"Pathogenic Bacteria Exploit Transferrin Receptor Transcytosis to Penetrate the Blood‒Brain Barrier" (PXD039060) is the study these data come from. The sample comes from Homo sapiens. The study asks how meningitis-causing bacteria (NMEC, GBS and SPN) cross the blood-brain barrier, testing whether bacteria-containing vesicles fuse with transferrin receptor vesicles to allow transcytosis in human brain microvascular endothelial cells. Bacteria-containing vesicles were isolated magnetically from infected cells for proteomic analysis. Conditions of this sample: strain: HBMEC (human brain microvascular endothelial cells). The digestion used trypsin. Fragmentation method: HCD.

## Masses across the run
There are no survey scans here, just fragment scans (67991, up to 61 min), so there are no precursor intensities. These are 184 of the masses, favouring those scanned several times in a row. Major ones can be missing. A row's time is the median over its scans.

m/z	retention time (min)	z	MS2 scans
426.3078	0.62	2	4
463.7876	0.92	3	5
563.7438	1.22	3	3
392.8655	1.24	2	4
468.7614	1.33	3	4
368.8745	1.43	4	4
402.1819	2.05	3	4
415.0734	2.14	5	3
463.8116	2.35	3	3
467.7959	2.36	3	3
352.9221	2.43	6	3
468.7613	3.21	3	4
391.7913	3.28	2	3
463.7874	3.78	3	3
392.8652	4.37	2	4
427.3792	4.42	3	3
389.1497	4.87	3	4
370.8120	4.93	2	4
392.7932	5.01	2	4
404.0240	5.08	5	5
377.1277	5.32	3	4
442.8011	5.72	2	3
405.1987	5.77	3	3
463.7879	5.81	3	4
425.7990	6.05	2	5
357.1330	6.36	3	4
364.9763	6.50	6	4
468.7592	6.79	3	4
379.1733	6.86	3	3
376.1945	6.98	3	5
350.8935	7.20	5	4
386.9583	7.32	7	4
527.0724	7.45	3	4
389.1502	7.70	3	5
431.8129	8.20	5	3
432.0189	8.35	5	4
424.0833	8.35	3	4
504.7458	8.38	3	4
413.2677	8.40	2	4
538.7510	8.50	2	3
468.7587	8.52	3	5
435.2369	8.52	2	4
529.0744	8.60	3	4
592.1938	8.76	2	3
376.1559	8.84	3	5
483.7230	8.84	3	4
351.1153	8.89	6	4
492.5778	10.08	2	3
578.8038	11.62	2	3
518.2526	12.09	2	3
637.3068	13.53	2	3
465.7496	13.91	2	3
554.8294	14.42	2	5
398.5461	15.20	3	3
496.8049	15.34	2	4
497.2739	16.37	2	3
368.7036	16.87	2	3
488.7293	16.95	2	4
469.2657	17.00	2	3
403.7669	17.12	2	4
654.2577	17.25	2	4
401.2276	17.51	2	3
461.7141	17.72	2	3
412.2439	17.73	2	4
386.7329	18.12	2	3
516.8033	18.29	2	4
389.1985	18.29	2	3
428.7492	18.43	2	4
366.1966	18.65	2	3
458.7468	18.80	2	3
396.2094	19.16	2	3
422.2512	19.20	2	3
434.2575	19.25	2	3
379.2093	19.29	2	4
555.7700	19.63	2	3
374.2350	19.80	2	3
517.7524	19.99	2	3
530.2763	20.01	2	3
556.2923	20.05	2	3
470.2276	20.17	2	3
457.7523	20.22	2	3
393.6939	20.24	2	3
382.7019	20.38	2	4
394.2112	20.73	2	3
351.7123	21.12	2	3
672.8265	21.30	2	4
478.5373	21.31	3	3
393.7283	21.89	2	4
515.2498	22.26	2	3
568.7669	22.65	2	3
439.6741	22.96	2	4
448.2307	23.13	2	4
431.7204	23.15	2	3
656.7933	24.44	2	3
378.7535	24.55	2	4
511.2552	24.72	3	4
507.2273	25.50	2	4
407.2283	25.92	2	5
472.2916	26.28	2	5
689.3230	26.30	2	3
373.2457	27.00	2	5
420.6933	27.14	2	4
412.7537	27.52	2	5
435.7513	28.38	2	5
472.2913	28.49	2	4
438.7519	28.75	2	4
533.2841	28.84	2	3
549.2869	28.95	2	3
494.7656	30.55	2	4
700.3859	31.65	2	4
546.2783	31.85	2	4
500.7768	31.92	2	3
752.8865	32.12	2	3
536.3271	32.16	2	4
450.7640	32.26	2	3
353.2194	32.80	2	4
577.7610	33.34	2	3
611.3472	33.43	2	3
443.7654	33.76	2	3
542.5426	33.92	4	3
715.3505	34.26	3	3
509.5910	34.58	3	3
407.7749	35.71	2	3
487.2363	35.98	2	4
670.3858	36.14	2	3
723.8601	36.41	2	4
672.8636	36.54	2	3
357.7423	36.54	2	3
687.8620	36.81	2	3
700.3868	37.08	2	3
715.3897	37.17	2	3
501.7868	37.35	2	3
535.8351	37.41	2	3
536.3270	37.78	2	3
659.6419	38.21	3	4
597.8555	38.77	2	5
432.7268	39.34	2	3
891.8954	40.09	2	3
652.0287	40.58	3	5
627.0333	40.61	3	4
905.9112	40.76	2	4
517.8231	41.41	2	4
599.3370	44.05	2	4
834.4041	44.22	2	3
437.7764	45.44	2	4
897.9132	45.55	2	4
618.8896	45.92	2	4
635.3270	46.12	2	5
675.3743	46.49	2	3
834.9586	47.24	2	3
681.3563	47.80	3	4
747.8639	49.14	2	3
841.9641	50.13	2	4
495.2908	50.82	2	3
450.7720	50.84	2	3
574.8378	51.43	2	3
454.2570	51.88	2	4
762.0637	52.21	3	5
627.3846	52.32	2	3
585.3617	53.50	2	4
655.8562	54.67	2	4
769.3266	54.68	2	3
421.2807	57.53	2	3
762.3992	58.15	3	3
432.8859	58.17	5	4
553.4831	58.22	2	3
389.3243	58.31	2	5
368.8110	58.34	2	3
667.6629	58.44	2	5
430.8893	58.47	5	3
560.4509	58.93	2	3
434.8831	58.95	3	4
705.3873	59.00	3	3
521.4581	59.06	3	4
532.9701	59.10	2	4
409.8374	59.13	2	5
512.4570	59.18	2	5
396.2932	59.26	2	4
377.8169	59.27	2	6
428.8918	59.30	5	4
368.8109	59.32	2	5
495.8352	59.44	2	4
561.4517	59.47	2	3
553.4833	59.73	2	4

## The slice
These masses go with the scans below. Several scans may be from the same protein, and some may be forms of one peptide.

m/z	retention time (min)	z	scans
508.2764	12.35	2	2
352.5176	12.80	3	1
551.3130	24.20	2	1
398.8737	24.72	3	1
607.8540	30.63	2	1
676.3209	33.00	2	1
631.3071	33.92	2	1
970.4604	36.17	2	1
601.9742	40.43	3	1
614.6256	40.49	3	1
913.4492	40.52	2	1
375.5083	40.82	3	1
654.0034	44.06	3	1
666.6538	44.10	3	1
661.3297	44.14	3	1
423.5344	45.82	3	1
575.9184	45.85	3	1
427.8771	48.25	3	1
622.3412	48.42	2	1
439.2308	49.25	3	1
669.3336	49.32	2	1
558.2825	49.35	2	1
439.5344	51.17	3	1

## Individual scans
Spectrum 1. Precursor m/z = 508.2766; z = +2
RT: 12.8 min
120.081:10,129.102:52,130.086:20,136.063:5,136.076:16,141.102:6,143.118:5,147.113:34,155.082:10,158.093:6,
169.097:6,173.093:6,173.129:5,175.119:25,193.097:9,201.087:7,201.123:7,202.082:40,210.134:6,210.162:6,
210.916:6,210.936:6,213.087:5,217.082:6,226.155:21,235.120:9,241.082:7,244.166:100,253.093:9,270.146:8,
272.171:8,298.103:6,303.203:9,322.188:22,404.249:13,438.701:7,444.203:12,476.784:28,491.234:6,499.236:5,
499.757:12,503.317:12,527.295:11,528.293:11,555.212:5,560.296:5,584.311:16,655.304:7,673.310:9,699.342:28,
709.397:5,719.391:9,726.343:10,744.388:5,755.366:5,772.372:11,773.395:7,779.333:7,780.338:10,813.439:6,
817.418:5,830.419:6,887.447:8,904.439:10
Possible identities:
#1 KGDADVSVPK (prob. 0.99)
Source protein: Neuroblast differentiation-associated protein AHNAK (AHNAK, Q09666)
Ion assignments: y1-H2O = 129.102; y1-NH3 = 130.086; y1 = 147.113; b2-NH3 = 169.097; y2-H2O = 226.155; y2 = 244.166; precursor-NH3²⁺ = 499.757; b7-H2O = 655.304; b7 = 673.310; a8 = 744.388; b8-NH3 = 755.366; b8 = 772.372; y8 = 830.419; y9 = 887.447

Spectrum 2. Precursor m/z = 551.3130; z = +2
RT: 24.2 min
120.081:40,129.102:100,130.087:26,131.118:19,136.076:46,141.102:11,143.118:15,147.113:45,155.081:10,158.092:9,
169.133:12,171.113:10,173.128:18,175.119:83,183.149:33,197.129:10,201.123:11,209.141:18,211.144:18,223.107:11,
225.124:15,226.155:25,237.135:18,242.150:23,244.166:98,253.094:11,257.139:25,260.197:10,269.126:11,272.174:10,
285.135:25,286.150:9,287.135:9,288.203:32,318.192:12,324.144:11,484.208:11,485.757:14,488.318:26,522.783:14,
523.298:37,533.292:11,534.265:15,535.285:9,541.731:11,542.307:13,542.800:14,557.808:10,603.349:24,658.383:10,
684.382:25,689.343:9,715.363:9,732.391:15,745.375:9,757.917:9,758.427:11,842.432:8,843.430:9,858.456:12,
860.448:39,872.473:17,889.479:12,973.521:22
Possible identities:
#1 KTDVDVSLPK (prob. 0.99)
Source protein: Neuroblast differentiation-associated protein AHNAK (AHNAK, Q09666)
Ion assignments: y1-H2O = 129.102; y1-NH3 = 130.087; y1 = 147.113; y2-H2O = 226.155; y2 = 244.166; precursor-H2O²⁺ = 542.307; precursor-NH3²⁺ = 542.800; y6 = 658.383; b7 = 745.375; b8 = 858.456; y8 = 872.473; y9 = 973.521

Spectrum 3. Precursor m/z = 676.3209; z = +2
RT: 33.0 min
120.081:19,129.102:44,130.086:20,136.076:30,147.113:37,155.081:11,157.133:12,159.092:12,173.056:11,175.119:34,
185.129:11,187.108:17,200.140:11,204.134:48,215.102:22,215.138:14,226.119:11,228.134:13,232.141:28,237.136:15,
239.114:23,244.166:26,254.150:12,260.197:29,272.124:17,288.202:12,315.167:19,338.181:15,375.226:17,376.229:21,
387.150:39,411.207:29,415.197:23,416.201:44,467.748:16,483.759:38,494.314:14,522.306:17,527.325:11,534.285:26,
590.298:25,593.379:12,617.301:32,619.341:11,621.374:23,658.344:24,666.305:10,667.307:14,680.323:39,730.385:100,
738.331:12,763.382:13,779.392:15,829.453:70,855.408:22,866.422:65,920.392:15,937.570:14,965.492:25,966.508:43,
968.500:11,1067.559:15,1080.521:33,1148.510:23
Possible identities:
#1 GDVDVSVPEVEGK plus a sodium ion in place of a proton (+21.982 Da), site not determined (prob. 0.90)
Source protein: Neuroblast differentiation-associated protein AHNAK (AHNAK, Q09666)
Ion assignments: y1-H2O = 129.102; y1-NH3 = 130.086; y1 = 147.113; b2 = 173.056; y2-NH3 = 187.108; y2 = 204.134; b3 = 272.124; y3-H2O = 315.167; b4 = 387.150; y11²⁺ = 590.298; y6 = 680.323; y7 = 779.392; y8 = 866.422; b9 = 920.392; y9 = 965.492; y10 = 1080.521; b11 = 1148.510

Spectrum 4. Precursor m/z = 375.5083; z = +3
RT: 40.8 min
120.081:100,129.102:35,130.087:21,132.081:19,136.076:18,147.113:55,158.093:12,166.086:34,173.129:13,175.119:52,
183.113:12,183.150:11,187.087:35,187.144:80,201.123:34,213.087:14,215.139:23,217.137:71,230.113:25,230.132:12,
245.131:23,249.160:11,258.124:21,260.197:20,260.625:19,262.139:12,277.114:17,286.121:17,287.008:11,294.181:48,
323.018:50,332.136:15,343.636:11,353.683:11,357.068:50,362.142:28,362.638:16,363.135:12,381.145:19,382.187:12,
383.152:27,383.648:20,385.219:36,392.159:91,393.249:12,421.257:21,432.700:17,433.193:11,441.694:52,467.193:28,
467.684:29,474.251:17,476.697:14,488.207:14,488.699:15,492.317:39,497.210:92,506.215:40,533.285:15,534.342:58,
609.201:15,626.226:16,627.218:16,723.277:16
Possible identities:
#1 LEVPDMNIR with a calcium ion in place of two protons (+37.947 Da) (unlocalised) (prob. 0.90)
Source protein: Neuroblast differentiation-associated protein AHNAK (AHNAK, Q09666)
Ion assignments: y1-NH3 = 158.093; y1 = 175.119; a2 = 215.139; y5²⁺ = 343.636; y6-H2O²⁺ = 383.152; y6-NH3²⁺ = 383.648; y3-NH3 = 385.219; y6²⁺ = 392.159; y7²⁺ = 441.694; y8-H2O²⁺ = 497.210; y8²⁺ = 506.215; y4 = 533.285; internal PD(ca)MNI = 609.201; b6 = 723.277

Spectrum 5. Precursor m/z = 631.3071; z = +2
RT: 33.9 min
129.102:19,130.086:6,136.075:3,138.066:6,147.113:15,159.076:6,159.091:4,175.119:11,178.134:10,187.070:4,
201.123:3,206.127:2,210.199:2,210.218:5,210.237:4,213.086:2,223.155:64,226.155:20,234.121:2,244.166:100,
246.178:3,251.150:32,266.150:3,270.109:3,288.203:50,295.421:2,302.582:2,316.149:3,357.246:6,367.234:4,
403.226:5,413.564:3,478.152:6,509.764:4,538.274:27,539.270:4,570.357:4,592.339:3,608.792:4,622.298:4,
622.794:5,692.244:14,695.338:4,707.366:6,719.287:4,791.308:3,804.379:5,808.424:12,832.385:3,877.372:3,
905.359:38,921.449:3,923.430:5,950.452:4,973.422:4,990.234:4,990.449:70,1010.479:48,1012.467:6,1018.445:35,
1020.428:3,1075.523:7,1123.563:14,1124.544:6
Possible identities:
#1 GEGPDVDVNLPK plus a sodium ion in place of a proton (+21.982 Da), site not determined (prob. 0.90)
Source protein: Neuroblast differentiation-associated protein AHNAK (AHNAK, Q09666)
Ion assignments: y1-H2O = 129.102; y1-NH3 = 130.086; y1 = 147.113; a2 = 159.076; b2 = 187.070; y2-H2O = 226.155; y2 = 244.166; internal GPD = 270.109; y3 = 357.246; y9²⁺ = 509.764; y10²⁺ = 538.274; y5 = 570.357; precursor-H2O²⁺ = 622.298; precursor-NH3²⁺ = 622.794; b7 = 692.244; y6 = 707.366; b8 = 791.308; b9 = 905.359; y8 = 921.449; a10 = 990.449; b10 = 1018.445; y10 = 1075.523

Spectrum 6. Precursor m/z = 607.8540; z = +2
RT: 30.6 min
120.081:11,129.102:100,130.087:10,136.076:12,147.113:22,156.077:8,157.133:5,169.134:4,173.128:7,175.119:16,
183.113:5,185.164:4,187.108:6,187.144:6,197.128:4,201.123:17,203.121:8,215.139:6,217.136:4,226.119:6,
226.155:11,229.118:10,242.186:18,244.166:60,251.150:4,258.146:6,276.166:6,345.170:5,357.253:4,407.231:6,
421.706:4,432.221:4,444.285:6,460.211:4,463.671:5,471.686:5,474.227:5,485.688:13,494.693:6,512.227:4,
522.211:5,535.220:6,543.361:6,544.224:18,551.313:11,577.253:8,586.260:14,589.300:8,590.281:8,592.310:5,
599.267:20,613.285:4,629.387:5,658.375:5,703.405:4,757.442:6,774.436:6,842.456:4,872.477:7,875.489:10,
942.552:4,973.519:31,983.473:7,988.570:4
Compared with scan 2, the neutral mass is about 113.08 Da heavier. The peaks in common include that scan's y1, y2, y6, y8 and y9.
Possible identities:
#1 LKTDVDVSLPK (prob. 0.99)
Source protein: Neuroblast differentiation-associated protein AHNAK (AHNAK, Q09666)
Ion assignments: y1-H2O = 129.102; y1-NH3 = 130.087; y1 = 147.113; y2-H2O = 226.155; b2 = 242.186; y2 = 244.166; y3 = 357.253; y4 = 444.285; y10²⁺ = 551.313; y6 = 658.375; y7 = 757.442; y8 = 872.477; y9 = 973.519

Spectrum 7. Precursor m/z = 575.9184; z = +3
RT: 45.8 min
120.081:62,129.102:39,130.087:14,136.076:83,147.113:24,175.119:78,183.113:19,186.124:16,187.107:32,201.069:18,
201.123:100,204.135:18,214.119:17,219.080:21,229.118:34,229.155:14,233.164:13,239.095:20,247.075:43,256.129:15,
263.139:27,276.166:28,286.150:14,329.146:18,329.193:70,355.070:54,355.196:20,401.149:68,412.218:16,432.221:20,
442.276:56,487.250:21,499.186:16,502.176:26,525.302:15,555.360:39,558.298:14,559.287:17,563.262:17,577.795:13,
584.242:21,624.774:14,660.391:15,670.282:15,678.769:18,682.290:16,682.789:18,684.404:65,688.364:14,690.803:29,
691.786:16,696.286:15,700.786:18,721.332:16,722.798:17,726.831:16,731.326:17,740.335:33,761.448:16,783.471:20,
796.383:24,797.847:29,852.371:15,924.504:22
Possible identities:
#1 MDVNVGDIDIEGPEGK plus a calcium ion in place of two protons (+37.947 Da), site not determined (prob. 0.40)
Source protein: Neuroblast differentiation-associated protein AHNAK (AHNAK, Q09666), if the peptide is right
Ion assignments: y1-H2O = 129.102; y1-NH3 = 130.087; y1 = 147.113; y2-H2O = 186.124; y2-NH3 = 187.107; y2 = 204.135; a2 = 219.080; b2 = 247.075; internal DVN = 329.146; y4-H2O = 412.218; y5 = 487.250; y11²⁺ = 584.242; y12-H2O²⁺ = 624.774; y13-NH3²⁺ = 682.290; y13-NH3²⁺+i = 682.789; y13²⁺ = 690.803; y14-H2O²⁺ = 731.326; y14²⁺ = 740.335; y15²⁺ = 797.847

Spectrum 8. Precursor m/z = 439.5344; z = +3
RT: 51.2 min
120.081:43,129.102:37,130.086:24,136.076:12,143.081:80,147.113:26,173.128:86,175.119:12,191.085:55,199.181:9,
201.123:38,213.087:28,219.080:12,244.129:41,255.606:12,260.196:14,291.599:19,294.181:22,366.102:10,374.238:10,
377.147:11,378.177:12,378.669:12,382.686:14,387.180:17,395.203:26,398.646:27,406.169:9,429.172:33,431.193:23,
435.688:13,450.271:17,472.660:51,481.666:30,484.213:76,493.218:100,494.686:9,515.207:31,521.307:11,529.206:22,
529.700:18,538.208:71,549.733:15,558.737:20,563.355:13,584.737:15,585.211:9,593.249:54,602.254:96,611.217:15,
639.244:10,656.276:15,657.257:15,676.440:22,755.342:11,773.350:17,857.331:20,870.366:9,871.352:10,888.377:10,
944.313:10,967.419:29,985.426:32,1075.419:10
Possible identities:
#1 ISMPDVDFNLK, carrying a calcium ion in place of two protons (+37.947 Da) at an undetermined site (prob. 0.90)
Source protein: Neuroblast differentiation-associated protein AHNAK (AHNAK, Q09666)
Ion assignments: F immonium = 120.081; y1-H2O = 129.102; y1-NH3 = 130.086; y1 = 147.113; a2 = 173.128; internal SM-CO = 191.085; b2 = 201.123; internal PD = 213.087; internal SM = 219.080; y2 = 260.196; y3 = 374.238; y6-H2O²⁺ = 378.177; y6-NH3²⁺ = 378.669; y6²⁺ = 387.180; y7-H2O²⁺ = 435.688; y8-H2O²⁺ = 484.213; y8²⁺ = 493.218; y4 = 521.307; y9-H2O²⁺ = 549.733; y9²⁺ = 558.737; y10-H2O²⁺ = 593.249; y10²⁺ = 602.254; y5-H2O = 656.276; y5-NH3 = 657.257; y6-H2O = 755.342; y6 = 773.350; y7-H2O = 870.366; y7-NH3 = 871.352; y7 = 888.377; y8-H2O = 967.419; y8 = 985.426

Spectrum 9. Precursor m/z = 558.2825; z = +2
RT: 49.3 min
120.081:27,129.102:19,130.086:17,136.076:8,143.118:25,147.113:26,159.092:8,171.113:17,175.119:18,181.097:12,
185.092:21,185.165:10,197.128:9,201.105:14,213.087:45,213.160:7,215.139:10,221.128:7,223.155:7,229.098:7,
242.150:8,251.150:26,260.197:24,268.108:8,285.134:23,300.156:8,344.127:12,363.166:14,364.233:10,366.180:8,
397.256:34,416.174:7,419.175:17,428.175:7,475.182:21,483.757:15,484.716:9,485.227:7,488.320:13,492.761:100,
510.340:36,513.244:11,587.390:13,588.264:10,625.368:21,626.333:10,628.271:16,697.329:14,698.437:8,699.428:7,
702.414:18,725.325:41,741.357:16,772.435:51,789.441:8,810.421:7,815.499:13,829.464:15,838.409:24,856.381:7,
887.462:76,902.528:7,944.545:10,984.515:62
Possible identities:
#1 MPDFDLHLK (prob. 0.99)
Source protein: Neuroblast differentiation-associated protein AHNAK (AHNAK, Q09666)
Ion assignments: F immonium = 120.081; y1-H2O = 129.102; y1-NH3 = 130.086; y1 = 147.113; internal PD-CO = 185.092; a2 = 201.105; internal PD = 213.087; internal LH-CO = 223.155; b2 = 229.098; internal LH = 251.150; y2 = 260.197; b3 = 344.127; internal LHL = 364.233; internal DLH = 366.180; y3 = 397.256; internal PDFD = 475.182; y8-H2O²⁺ = 483.757; b8²⁺ = 485.227; y8²⁺ = 492.761; y4 = 510.340; internal FDLH = 513.244; internal PDFDL = 588.264; y5 = 625.368; internal PDFDLH = 725.325; y6 = 772.435; y7 = 887.462; y8 = 984.515

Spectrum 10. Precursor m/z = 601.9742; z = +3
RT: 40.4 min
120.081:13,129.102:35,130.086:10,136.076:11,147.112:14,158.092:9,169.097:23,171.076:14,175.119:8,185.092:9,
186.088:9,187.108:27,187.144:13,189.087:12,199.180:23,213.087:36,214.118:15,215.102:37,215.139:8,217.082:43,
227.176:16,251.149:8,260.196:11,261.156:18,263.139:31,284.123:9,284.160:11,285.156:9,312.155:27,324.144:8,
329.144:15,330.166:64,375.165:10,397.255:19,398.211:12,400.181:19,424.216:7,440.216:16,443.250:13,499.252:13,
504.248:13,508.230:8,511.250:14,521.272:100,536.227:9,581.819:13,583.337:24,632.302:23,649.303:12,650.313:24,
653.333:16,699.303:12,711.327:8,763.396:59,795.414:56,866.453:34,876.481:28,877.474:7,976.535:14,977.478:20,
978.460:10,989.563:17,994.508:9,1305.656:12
Possible identities:
#1 VDVNAPDVQAPDWHLK (prob. 0.99)
Source protein: Neuroblast differentiation-associated protein AHNAK (AHNAK, Q09666)
Ion assignments: y1-H2O = 129.102; y1-NH3 = 130.086; y1 = 147.112; a2 = 187.108; b2 = 215.102; y2 = 260.196; internal APD = 284.123; internal VNA = 285.156; internal PDV = 312.155; internal DVN = 329.144; y3 = 397.255; y6²⁺ = 398.211; internal DVNA = 400.181; internal PDVQ = 440.216; b5 = 499.252; internal PDVQA = 511.250; internal PDWH = 536.227; y4 = 583.337; y11²⁺ = 653.333; b7 = 711.327; y6 = 795.414; y7 = 866.453; y8-NH3 = 977.478; y8 = 994.508; y11 = 1305.656

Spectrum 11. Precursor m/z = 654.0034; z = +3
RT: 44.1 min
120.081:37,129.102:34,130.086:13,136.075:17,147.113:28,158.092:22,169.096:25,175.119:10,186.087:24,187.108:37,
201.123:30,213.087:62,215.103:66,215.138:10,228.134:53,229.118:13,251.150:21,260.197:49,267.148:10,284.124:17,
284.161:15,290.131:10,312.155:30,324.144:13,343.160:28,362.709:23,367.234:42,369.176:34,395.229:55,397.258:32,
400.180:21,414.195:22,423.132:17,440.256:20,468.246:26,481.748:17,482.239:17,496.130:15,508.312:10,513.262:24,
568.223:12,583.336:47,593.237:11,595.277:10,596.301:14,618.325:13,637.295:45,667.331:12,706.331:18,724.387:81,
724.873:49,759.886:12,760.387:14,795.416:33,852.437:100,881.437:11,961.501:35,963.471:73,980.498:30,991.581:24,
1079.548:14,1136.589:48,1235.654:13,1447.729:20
Possible identities:
#1 VDINAPDVGVQGPDWHLK (prob. 0.99)
Source protein: Neuroblast differentiation-associated protein AHNAK (AHNAK, Q09666)
Ion assignments: y1-H2O = 129.102; y1-NH3 = 130.086; y1 = 147.113; a2 = 187.108; b2 = 215.103; y2 = 260.197; internal APD = 284.124; internal PDV = 312.155; internal DIN = 343.160; internal PDVG = 369.176; y3 = 397.258; internal DINA = 414.195; internal PDVGV = 468.246; y8-H2O²⁺ = 481.748; y8-NH3²⁺ = 482.239; b5 = 513.262; y4 = 583.336; internal PDVGVQ = 596.301; y11²⁺ = 618.325; y12-NH3²⁺ = 667.331; y14²⁺ = 759.886; y14²⁺+i = 760.387; y6 = 795.416; y7 = 852.437; b9 = 881.437; b10-NH3 = 963.471; b10 = 980.498; y9 = 1079.548; y10 = 1136.589; y11 = 1235.654; y13 = 1447.729

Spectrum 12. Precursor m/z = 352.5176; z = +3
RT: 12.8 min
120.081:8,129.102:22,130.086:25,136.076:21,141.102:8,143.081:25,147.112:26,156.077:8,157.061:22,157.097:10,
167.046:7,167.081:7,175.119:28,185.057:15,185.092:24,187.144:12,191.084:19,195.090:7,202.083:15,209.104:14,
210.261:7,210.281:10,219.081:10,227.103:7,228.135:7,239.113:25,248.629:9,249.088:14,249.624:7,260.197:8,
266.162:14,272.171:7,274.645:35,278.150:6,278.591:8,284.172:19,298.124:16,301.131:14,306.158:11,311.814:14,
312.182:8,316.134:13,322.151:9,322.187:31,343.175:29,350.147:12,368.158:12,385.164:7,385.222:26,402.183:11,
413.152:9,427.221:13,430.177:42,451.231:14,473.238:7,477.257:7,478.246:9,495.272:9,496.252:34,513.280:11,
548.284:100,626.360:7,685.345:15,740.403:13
Possible identities:
#1 PSMNIQTHK (prob. 0.99)
Source protein: Neuroblast differentiation-associated protein AHNAK (AHNAK, Q09666)
Ion assignments: y1-H2O = 129.102; y1-NH3 = 130.086; y1 = 147.112; a2 = 157.097; b2-H2O = 167.081; b2 = 185.092; y4-NH3²⁺ = 248.629; y2-H2O = 266.162; y2 = 284.172; b3-H2O = 298.124; b3 = 316.134; y3 = 385.222; a4 = 402.183; b4-NH3 = 413.152; y7-H2O²⁺ = 427.221; b4 = 430.177; y4-H2O = 495.272; y4-NH3 = 496.252; y4 = 513.280; y5 = 626.360; y6 = 740.403

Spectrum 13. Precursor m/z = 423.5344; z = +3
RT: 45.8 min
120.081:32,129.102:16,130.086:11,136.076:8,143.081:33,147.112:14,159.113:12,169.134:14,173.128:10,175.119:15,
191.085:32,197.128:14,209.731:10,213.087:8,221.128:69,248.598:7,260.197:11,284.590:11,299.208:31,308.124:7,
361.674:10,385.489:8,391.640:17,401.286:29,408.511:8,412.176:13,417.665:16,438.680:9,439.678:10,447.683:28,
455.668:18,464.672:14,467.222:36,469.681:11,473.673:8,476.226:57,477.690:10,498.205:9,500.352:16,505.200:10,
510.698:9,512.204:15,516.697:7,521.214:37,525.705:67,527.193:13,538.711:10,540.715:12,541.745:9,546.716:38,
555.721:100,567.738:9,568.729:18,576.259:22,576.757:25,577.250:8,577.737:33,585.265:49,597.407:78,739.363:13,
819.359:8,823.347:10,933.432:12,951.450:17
Possible identities:
#1 VSMPDVDLNLK with a calcium ion in place of two protons (+37.947 Da) (unlocalised) (prob. 0.90)
Source protein: Neuroblast differentiation-associated protein AHNAK (AHNAK, Q09666)
Ion assignments: y1-H2O = 129.102; y1-NH3 = 130.086; y1 = 147.112; a2 = 159.113; y2 = 260.197; y6-NH3²⁺ = 361.674; y8-H2O²⁺ = 467.222; y8²⁺ = 476.226; y9²⁺ = 541.745; y10-H2O²⁺ = 576.259; y10-NH3²⁺ = 576.757; y10²⁺ = 585.265; y6 = 739.363; y8-H2O = 933.432; y8 = 951.450

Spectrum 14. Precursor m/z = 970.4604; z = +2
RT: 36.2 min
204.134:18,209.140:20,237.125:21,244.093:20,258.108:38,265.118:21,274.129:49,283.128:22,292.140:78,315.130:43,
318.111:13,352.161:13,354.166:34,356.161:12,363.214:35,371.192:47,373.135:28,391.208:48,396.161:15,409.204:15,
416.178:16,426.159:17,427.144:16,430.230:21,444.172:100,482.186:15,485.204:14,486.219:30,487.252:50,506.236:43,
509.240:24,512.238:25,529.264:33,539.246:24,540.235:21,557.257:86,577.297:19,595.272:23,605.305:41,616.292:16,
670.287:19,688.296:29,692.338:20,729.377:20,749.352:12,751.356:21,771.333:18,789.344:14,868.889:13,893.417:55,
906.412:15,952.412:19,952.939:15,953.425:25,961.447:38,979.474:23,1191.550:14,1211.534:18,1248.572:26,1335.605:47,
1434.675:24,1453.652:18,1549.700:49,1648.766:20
Possible identities:
#1 GPHVDVSGPDIDIEGPEGK and a sodium ion in place of a proton (+21.982 Da), position not fixed by the fragments (prob. 0.90)
Source protein: Neuroblast differentiation-associated protein AHNAK (AHNAK, Q09666)
Ion assignments: y2 = 204.134; b3-H2O = 274.129; b3 = 292.140; internal HVD = 352.161; a4 = 363.214; b4 = 391.208; y4 = 430.230; y5 = 487.252; b5 = 506.236; b6 = 605.305; y6 = 616.292; b7 = 692.338; y7 = 729.377; b8 = 749.352; b17²⁺ = 868.889; y17²⁺ = 893.417; y9 = 979.474; y11 = 1191.550; b12 = 1211.534; y12 = 1248.572; y13 = 1335.605; y14 = 1434.675; b14 = 1453.652; y15 = 1549.700; y16 = 1648.766

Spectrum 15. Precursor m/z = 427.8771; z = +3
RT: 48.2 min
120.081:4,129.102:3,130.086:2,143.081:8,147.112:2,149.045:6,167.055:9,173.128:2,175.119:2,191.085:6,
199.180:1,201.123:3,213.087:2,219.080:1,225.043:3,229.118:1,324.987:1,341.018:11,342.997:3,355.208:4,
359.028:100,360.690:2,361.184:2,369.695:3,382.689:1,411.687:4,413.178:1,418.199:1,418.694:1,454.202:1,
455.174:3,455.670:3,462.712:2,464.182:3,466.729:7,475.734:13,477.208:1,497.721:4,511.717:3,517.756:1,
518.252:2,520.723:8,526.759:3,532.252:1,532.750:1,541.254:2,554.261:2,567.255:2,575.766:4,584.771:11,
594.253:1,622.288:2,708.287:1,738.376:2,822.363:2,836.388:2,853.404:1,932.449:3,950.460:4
Possible identities: not identified

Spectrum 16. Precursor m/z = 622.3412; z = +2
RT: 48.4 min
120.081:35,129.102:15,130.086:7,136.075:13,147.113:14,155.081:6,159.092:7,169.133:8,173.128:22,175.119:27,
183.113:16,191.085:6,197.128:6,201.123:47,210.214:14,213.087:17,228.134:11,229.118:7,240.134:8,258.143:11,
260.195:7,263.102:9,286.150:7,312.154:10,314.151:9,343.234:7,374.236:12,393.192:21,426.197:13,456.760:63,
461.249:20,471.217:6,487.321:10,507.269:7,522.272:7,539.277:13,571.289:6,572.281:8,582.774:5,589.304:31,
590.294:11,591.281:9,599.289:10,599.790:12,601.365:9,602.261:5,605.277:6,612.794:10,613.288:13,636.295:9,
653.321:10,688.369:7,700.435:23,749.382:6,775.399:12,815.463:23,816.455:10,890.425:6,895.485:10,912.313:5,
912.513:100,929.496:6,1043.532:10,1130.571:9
Possible identities:
#1 ISMPDVNLNLK (prob. 0.99)
Source protein: Neuroblast differentiation-associated protein AHNAK (AHNAK, Q09666)
Ion assignments: y1-H2O = 129.102; y1-NH3 = 130.086; y1 = 147.113; a2 = 173.128; b2-H2O = 183.113; b2 = 201.123; internal PD = 213.087; internal NL = 228.134; y2 = 260.195; internal PDV = 312.154; b3-H2O = 314.151; y3 = 374.236; internal PDVN = 426.197; y8²⁺ = 456.760; y4 = 487.321; y9²⁺ = 522.272; internal PDVNL = 539.277; y5 = 601.365; internal PDVNLN = 653.321; y6 = 700.435; y7 = 815.463; y8-NH3 = 895.485; y8 = 912.513; y10 = 1130.571

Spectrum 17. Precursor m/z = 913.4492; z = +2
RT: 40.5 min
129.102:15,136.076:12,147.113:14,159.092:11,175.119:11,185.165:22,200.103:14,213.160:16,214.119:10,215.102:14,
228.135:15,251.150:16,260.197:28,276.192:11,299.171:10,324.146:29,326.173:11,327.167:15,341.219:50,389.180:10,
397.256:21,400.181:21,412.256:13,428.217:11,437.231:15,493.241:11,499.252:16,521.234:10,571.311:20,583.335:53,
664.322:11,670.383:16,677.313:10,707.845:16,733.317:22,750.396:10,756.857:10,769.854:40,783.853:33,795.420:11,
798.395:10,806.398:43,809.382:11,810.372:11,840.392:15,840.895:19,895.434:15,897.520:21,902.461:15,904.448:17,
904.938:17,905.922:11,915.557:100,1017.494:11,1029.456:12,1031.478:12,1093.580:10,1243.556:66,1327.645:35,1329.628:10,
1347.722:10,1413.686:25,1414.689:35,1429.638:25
Against scan 10, this peptide measures about 21.98 Da heavier. Shared peaks include that scan's b2, b5, y1, y2, y3, y4 and y6. Moved by the same mass, divided by the ion's charge: that scan's b7 to 733.317, y11 to 1327.645, y11²⁺ to 664.322.
Possible identities:
#1 VDVNAPDVQAPDWHLK with a sodium ion in place of a proton (+21.982 Da) (unlocalised) (prob. 0.90)
Source protein: Neuroblast differentiation-associated protein AHNAK (AHNAK, Q09666)
Ion assignments: y1-H2O = 129.102; y1 = 147.113; W immonium = 159.092; b2 = 215.102; y2 = 260.197; internal VQA = 299.171; y3 = 397.256; internal DVNA = 400.181; b4 = 428.217; internal WHL = 437.231; b5 = 499.252; y4 = 583.335; y11²⁺ = 664.322; b7 = 733.317; y13²⁺ = 756.857; b14²⁺ = 783.853; y6 = 795.420; y14²⁺ = 806.398; b15²⁺ = 840.392; b15²⁺+i = 840.895; precursor-H2O²⁺ = 904.448; precursor-NH3²⁺ = 904.938; b10 = 1031.478; y9 = 1093.580; b12 = 1243.556; y11 = 1327.645; b13 = 1429.638

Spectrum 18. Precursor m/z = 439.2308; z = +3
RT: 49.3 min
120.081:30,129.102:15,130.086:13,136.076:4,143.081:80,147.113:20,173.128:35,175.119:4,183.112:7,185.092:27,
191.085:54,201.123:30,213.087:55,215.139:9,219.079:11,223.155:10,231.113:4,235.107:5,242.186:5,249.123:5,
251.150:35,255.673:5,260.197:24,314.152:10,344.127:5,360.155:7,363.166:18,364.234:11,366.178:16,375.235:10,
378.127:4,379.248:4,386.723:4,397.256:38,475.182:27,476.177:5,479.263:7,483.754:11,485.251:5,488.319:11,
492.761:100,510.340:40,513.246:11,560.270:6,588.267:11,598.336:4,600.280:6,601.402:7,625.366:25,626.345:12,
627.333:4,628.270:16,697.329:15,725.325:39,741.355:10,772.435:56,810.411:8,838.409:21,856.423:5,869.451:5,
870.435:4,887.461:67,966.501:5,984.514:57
Relative to scan 9, this peptide measures about 200.12 Da heavier. Shared peaks include that scan's y2, y3, y4, y5, y6, y7, y8 and y8²⁺.
Possible identities:
#1 ISMPDFDLHLK (prob. 0.99)
Source protein: Neuroblast differentiation-associated protein AHNAK (AHNAK, Q09666)
Ion assignments: F immonium = 120.081; y1-H2O = 129.102; y1-NH3 = 130.086; y1 = 147.113; a2 = 173.128; b2-H2O = 183.112; internal PD-CO = 185.092; internal SM-CO = 191.085; b2 = 201.123; internal PD = 213.087; internal SM = 219.079; internal LH-CO = 223.155; y2-H2O = 242.186; internal LH = 251.150; y4²⁺ = 255.673; y2 = 260.197; b3-H2O = 314.152; internal MPD = 344.127; internal PDF = 360.155; internal LHL = 364.234; internal DLH = 366.178; internal DFD = 378.127; y3-H2O = 379.248; y6²⁺ = 386.723; y3 = 397.256; internal PDFD = 475.182; internal DLHL = 479.263; y8-H2O²⁺ = 483.754; y8²⁺ = 492.761; y4 = 510.340; internal FDLH = 513.246; internal PDFDL = 588.267; y5 = 625.366; internal PDFDLH = 725.325; y6 = 772.435; y7-H2O = 869.451; y7-NH3 = 870.435; y7 = 887.461; y8-H2O = 966.501; y8 = 984.514

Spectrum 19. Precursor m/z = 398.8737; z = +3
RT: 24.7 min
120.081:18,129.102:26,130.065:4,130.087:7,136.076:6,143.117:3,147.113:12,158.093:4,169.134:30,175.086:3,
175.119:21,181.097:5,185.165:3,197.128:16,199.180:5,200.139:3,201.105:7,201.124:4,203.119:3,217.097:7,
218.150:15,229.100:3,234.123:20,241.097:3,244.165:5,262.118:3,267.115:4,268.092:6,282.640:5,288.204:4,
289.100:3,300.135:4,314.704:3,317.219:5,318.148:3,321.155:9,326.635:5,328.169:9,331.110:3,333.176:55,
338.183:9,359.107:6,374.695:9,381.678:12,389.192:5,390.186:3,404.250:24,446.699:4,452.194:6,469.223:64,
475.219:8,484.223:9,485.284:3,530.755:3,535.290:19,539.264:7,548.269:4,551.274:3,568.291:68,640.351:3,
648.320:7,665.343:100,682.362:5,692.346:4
Possible identities:
#1 VKGDVDVSLPK + a calcium ion in place of two protons (+37.947 Da) (site open) (prob. 0.40)
Source protein: Neuroblast differentiation-associated protein AHNAK (AHNAK, Q09666), if the peptide is right
Ion assignments: y1-H2O = 129.102; y1-NH3 = 130.087; y1 = 147.113; y2 = 244.165; b6²⁺ = 326.635; y7-H2O²⁺ = 389.192; y9-H2O²⁺ = 475.219; y9²⁺ = 484.223; y10-H2O²⁺ = 539.264; y10²⁺ = 548.269

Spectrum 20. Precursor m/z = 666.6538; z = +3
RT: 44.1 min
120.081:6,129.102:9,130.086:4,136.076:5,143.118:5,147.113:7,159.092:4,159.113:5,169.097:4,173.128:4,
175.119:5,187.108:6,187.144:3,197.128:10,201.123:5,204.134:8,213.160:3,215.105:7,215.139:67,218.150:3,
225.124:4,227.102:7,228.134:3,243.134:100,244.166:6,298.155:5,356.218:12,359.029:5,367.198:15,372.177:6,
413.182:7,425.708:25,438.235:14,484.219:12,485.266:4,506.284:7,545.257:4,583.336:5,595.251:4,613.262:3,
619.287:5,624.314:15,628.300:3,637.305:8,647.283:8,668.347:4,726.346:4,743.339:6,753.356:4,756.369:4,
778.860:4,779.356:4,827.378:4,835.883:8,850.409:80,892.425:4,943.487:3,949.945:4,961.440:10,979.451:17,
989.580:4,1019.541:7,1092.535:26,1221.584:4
Possible identities:
#1 VDINAPDVGVQGPDWHLK with a calcium ion in place of two protons (+37.947 Da) (unlocalised) (prob. 0.40)
Source protein: Neuroblast differentiation-associated protein AHNAK (AHNAK, Q09666), if the peptide is right
Ion assignments: y1-H2O = 129.102; y1-NH3 = 130.086; y1 = 147.113; W immonium = 159.092; a2 = 187.108; b2 = 215.105; y4 = 583.336; y13²⁺ = 743.339; y14²⁺ = 778.860; y14²⁺+i = 779.356; y15-NH3²⁺ = 827.378; y15²⁺ = 835.883; y16²⁺ = 892.425; y17²⁺ = 949.945

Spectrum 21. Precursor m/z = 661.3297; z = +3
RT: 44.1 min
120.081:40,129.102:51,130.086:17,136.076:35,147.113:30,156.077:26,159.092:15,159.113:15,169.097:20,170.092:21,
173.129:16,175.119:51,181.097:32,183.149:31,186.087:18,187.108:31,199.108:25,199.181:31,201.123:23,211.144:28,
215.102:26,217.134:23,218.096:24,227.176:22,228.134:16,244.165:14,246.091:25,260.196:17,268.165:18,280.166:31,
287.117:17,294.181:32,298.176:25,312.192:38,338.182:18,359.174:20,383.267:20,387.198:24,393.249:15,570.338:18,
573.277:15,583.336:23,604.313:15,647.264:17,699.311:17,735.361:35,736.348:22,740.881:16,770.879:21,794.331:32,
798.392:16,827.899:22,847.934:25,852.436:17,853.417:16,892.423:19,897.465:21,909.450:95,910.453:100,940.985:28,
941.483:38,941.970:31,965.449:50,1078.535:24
Relative to scan 11, the neutral mass is about 21.98 Da heavier. The peaks in common include scan 11's b2, y1, y2, y4 and y7. Moved by the same mass, divided by the ion's charge: that scan's y14²⁺ to 770.879.
Possible identities:
#1 VDINAPDVGVQGPDWHLK with a sodium ion in place of a proton (+21.982 Da); the site is not settled (prob. 0.90)
Source protein: Neuroblast differentiation-associated protein AHNAK (AHNAK, Q09666)
Ion assignments: y1-H2O = 129.102; y1-NH3 = 130.086; y1 = 147.113; W immonium = 159.092; a2 = 187.108; b2 = 215.102; y2 = 260.196; y4 = 583.336; y13²⁺ = 735.361; y14²⁺ = 770.879; y15²⁺ = 827.899; y7 = 852.436

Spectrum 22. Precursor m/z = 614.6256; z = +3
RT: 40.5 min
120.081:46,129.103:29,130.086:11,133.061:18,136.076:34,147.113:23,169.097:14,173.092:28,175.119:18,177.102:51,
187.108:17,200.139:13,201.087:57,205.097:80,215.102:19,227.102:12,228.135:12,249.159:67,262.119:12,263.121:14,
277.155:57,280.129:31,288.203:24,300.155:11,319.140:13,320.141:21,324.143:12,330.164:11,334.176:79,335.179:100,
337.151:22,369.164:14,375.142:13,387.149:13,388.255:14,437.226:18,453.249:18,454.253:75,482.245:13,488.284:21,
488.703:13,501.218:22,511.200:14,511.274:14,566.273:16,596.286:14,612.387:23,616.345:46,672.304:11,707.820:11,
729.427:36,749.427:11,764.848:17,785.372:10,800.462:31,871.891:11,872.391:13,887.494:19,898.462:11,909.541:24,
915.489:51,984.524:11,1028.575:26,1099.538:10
Possible identities:
#1 VDVNAPDVQAPDWHLK, carrying a potassium ion in place of a proton (+37.956 Da) at an undetermined site (prob. 0.40)
Source protein: Neuroblast differentiation-associated protein AHNAK (AHNAK, Q09666), if the peptide is right
Ion assignments: y1-H2O = 129.103; y1-NH3 = 130.086; y1 = 147.113; a2 = 187.108; b2 = 215.102; y11²⁺ = 672.304; y12²⁺ = 707.820; y13²⁺ = 764.848; y15²⁺ = 871.891; y15²⁺+i = 872.391

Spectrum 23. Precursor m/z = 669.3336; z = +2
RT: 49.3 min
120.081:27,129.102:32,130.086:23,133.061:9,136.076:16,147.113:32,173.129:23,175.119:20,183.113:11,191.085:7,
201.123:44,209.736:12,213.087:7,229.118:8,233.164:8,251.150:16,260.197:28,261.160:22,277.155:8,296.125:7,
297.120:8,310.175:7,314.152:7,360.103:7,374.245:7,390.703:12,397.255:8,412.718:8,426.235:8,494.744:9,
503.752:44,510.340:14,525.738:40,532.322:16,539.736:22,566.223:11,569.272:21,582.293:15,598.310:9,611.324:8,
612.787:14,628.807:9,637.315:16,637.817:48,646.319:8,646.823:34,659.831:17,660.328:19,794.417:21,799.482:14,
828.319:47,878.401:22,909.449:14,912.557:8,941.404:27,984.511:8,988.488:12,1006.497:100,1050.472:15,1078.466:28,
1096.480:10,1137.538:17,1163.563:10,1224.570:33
Against scan 18, the neutral mass is about 21.98 Da heavier. Recurring here: that scan's b2, y1, y2, y3 and y4. Moved by the same mass, divided by the ion's charge: scan 18's y7 to 909.449, y8 to 1006.497, y8²⁺ to 503.752.
Possible identities:
#1 ISMPDFDLHLK and a sodium ion in place of a proton (+21.982 Da), position not fixed by the fragments (prob. 0.90)
Source protein: Neuroblast differentiation-associated protein AHNAK (AHNAK, Q09666)
Ion assignments: F immonium = 120.081; y1-H2O = 129.102; y1-NH3 = 130.086; y1 = 147.113; a2 = 173.129; b2-H2O = 183.113; b2 = 201.123; internal DL = 229.118; internal LH = 251.150; y2 = 260.197; b3-H2O = 314.152; y3 = 397.255; y8-H2O²⁺ = 494.744; y8²⁺ = 503.752; y4 = 510.340; b9²⁺ = 539.736; b5 = 566.223; y9²⁺ = 569.272; y10²⁺ = 612.787; precursor-H2O²⁺ = 660.328; b7 = 828.319; y7 = 909.449; b8 = 941.404; y8-H2O = 988.488; y8 = 1006.497; a9 = 1050.472; b9 = 1078.466; y9 = 1137.538; y10 = 1224.570

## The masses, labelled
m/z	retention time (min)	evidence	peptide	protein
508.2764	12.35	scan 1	KGDADVSVPK	AHNAK
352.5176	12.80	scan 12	PSMNIQTHK	AHNAK
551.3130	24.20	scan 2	KTDVDVSLPK	AHNAK
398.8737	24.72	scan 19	VKGDVDVSLPK and a calcium ion in place of two protons (+37.947 Da), position not fixed by the fragments (only a guess)	AHNAK, if the peptide is right
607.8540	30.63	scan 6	LKTDVDVSLPK	AHNAK
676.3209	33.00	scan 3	GDVDVSVPEVEGK and a sodium ion in place of a proton (+21.982 Da), position not fixed by the fragments	AHNAK
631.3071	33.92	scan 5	GEGPDVDVNLPK + a sodium ion in place of a proton (+21.982 Da) (site open)	AHNAK
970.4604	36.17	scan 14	GPHVDVSGPDIDIEGPEGK plus a sodium ion in place of a proton (+21.982 Da), site not determined	AHNAK
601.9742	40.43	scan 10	VDVNAPDVQAPDWHLK	AHNAK
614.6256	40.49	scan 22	VDVNAPDVQAPDWHLK + a potassium ion in place of a proton (+37.956 Da) (site open) (only a guess)	AHNAK, if the peptide is right
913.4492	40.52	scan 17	VDVNAPDVQAPDWHLK and a sodium ion in place of a proton (+21.982 Da), position not fixed by the fragments	AHNAK
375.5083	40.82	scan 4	LEVPDMNIR with a calcium ion in place of two protons (+37.947 Da) (unlocalised)	AHNAK
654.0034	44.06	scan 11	VDINAPDVGVQGPDWHLK	AHNAK
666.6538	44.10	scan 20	VDINAPDVGVQGPDWHLK plus a calcium ion in place of two protons (+37.947 Da), site not determined (only a guess)	AHNAK, if the peptide is right
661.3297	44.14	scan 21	VDINAPDVGVQGPDWHLK with a sodium ion in place of a proton (+21.982 Da) (unlocalised)	AHNAK
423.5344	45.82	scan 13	VSMPDVDLNLK + a calcium ion in place of two protons (+37.947 Da) (site open)	AHNAK
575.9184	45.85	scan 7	MDVNVGDIDIEGPEGK with a calcium ion in place of two protons (+37.947 Da) (unlocalised) (only a guess)	AHNAK, if the peptide is right
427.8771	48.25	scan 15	not assigned	-
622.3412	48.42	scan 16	ISMPDVNLNLK	AHNAK
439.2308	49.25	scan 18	ISMPDFDLHLK	AHNAK
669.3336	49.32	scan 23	ISMPDFDLHLK with a sodium ion in place of a proton (+21.982 Da); the site is not settled	AHNAK
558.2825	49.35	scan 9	MPDFDLHLK	AHNAK
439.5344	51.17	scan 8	ISMPDVDFNLK plus a calcium ion in place of two protons (+37.947 Da), site not determined	AHNAK

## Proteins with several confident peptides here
- Scans 1, 2, 3, 4, 5, 6, 8, 9, 10, 11, 12, 13, 14, 16, 17, 18, 21 and 23: 15 peptides of Neuroblast differentiation-associated protein AHNAK (AHNAK, Q09666). These scans cover residues 1570-1578, 1593-1603, 1781-1791, 1870-1879, 2184-2194, 2312-2322, 2417-2435, 2469-2490, 2494-2509, 2579-2589, 2620-2637 and 2781-2792 of its 5890 residues. Scans 7, 19, 20 and 22 may belong here too.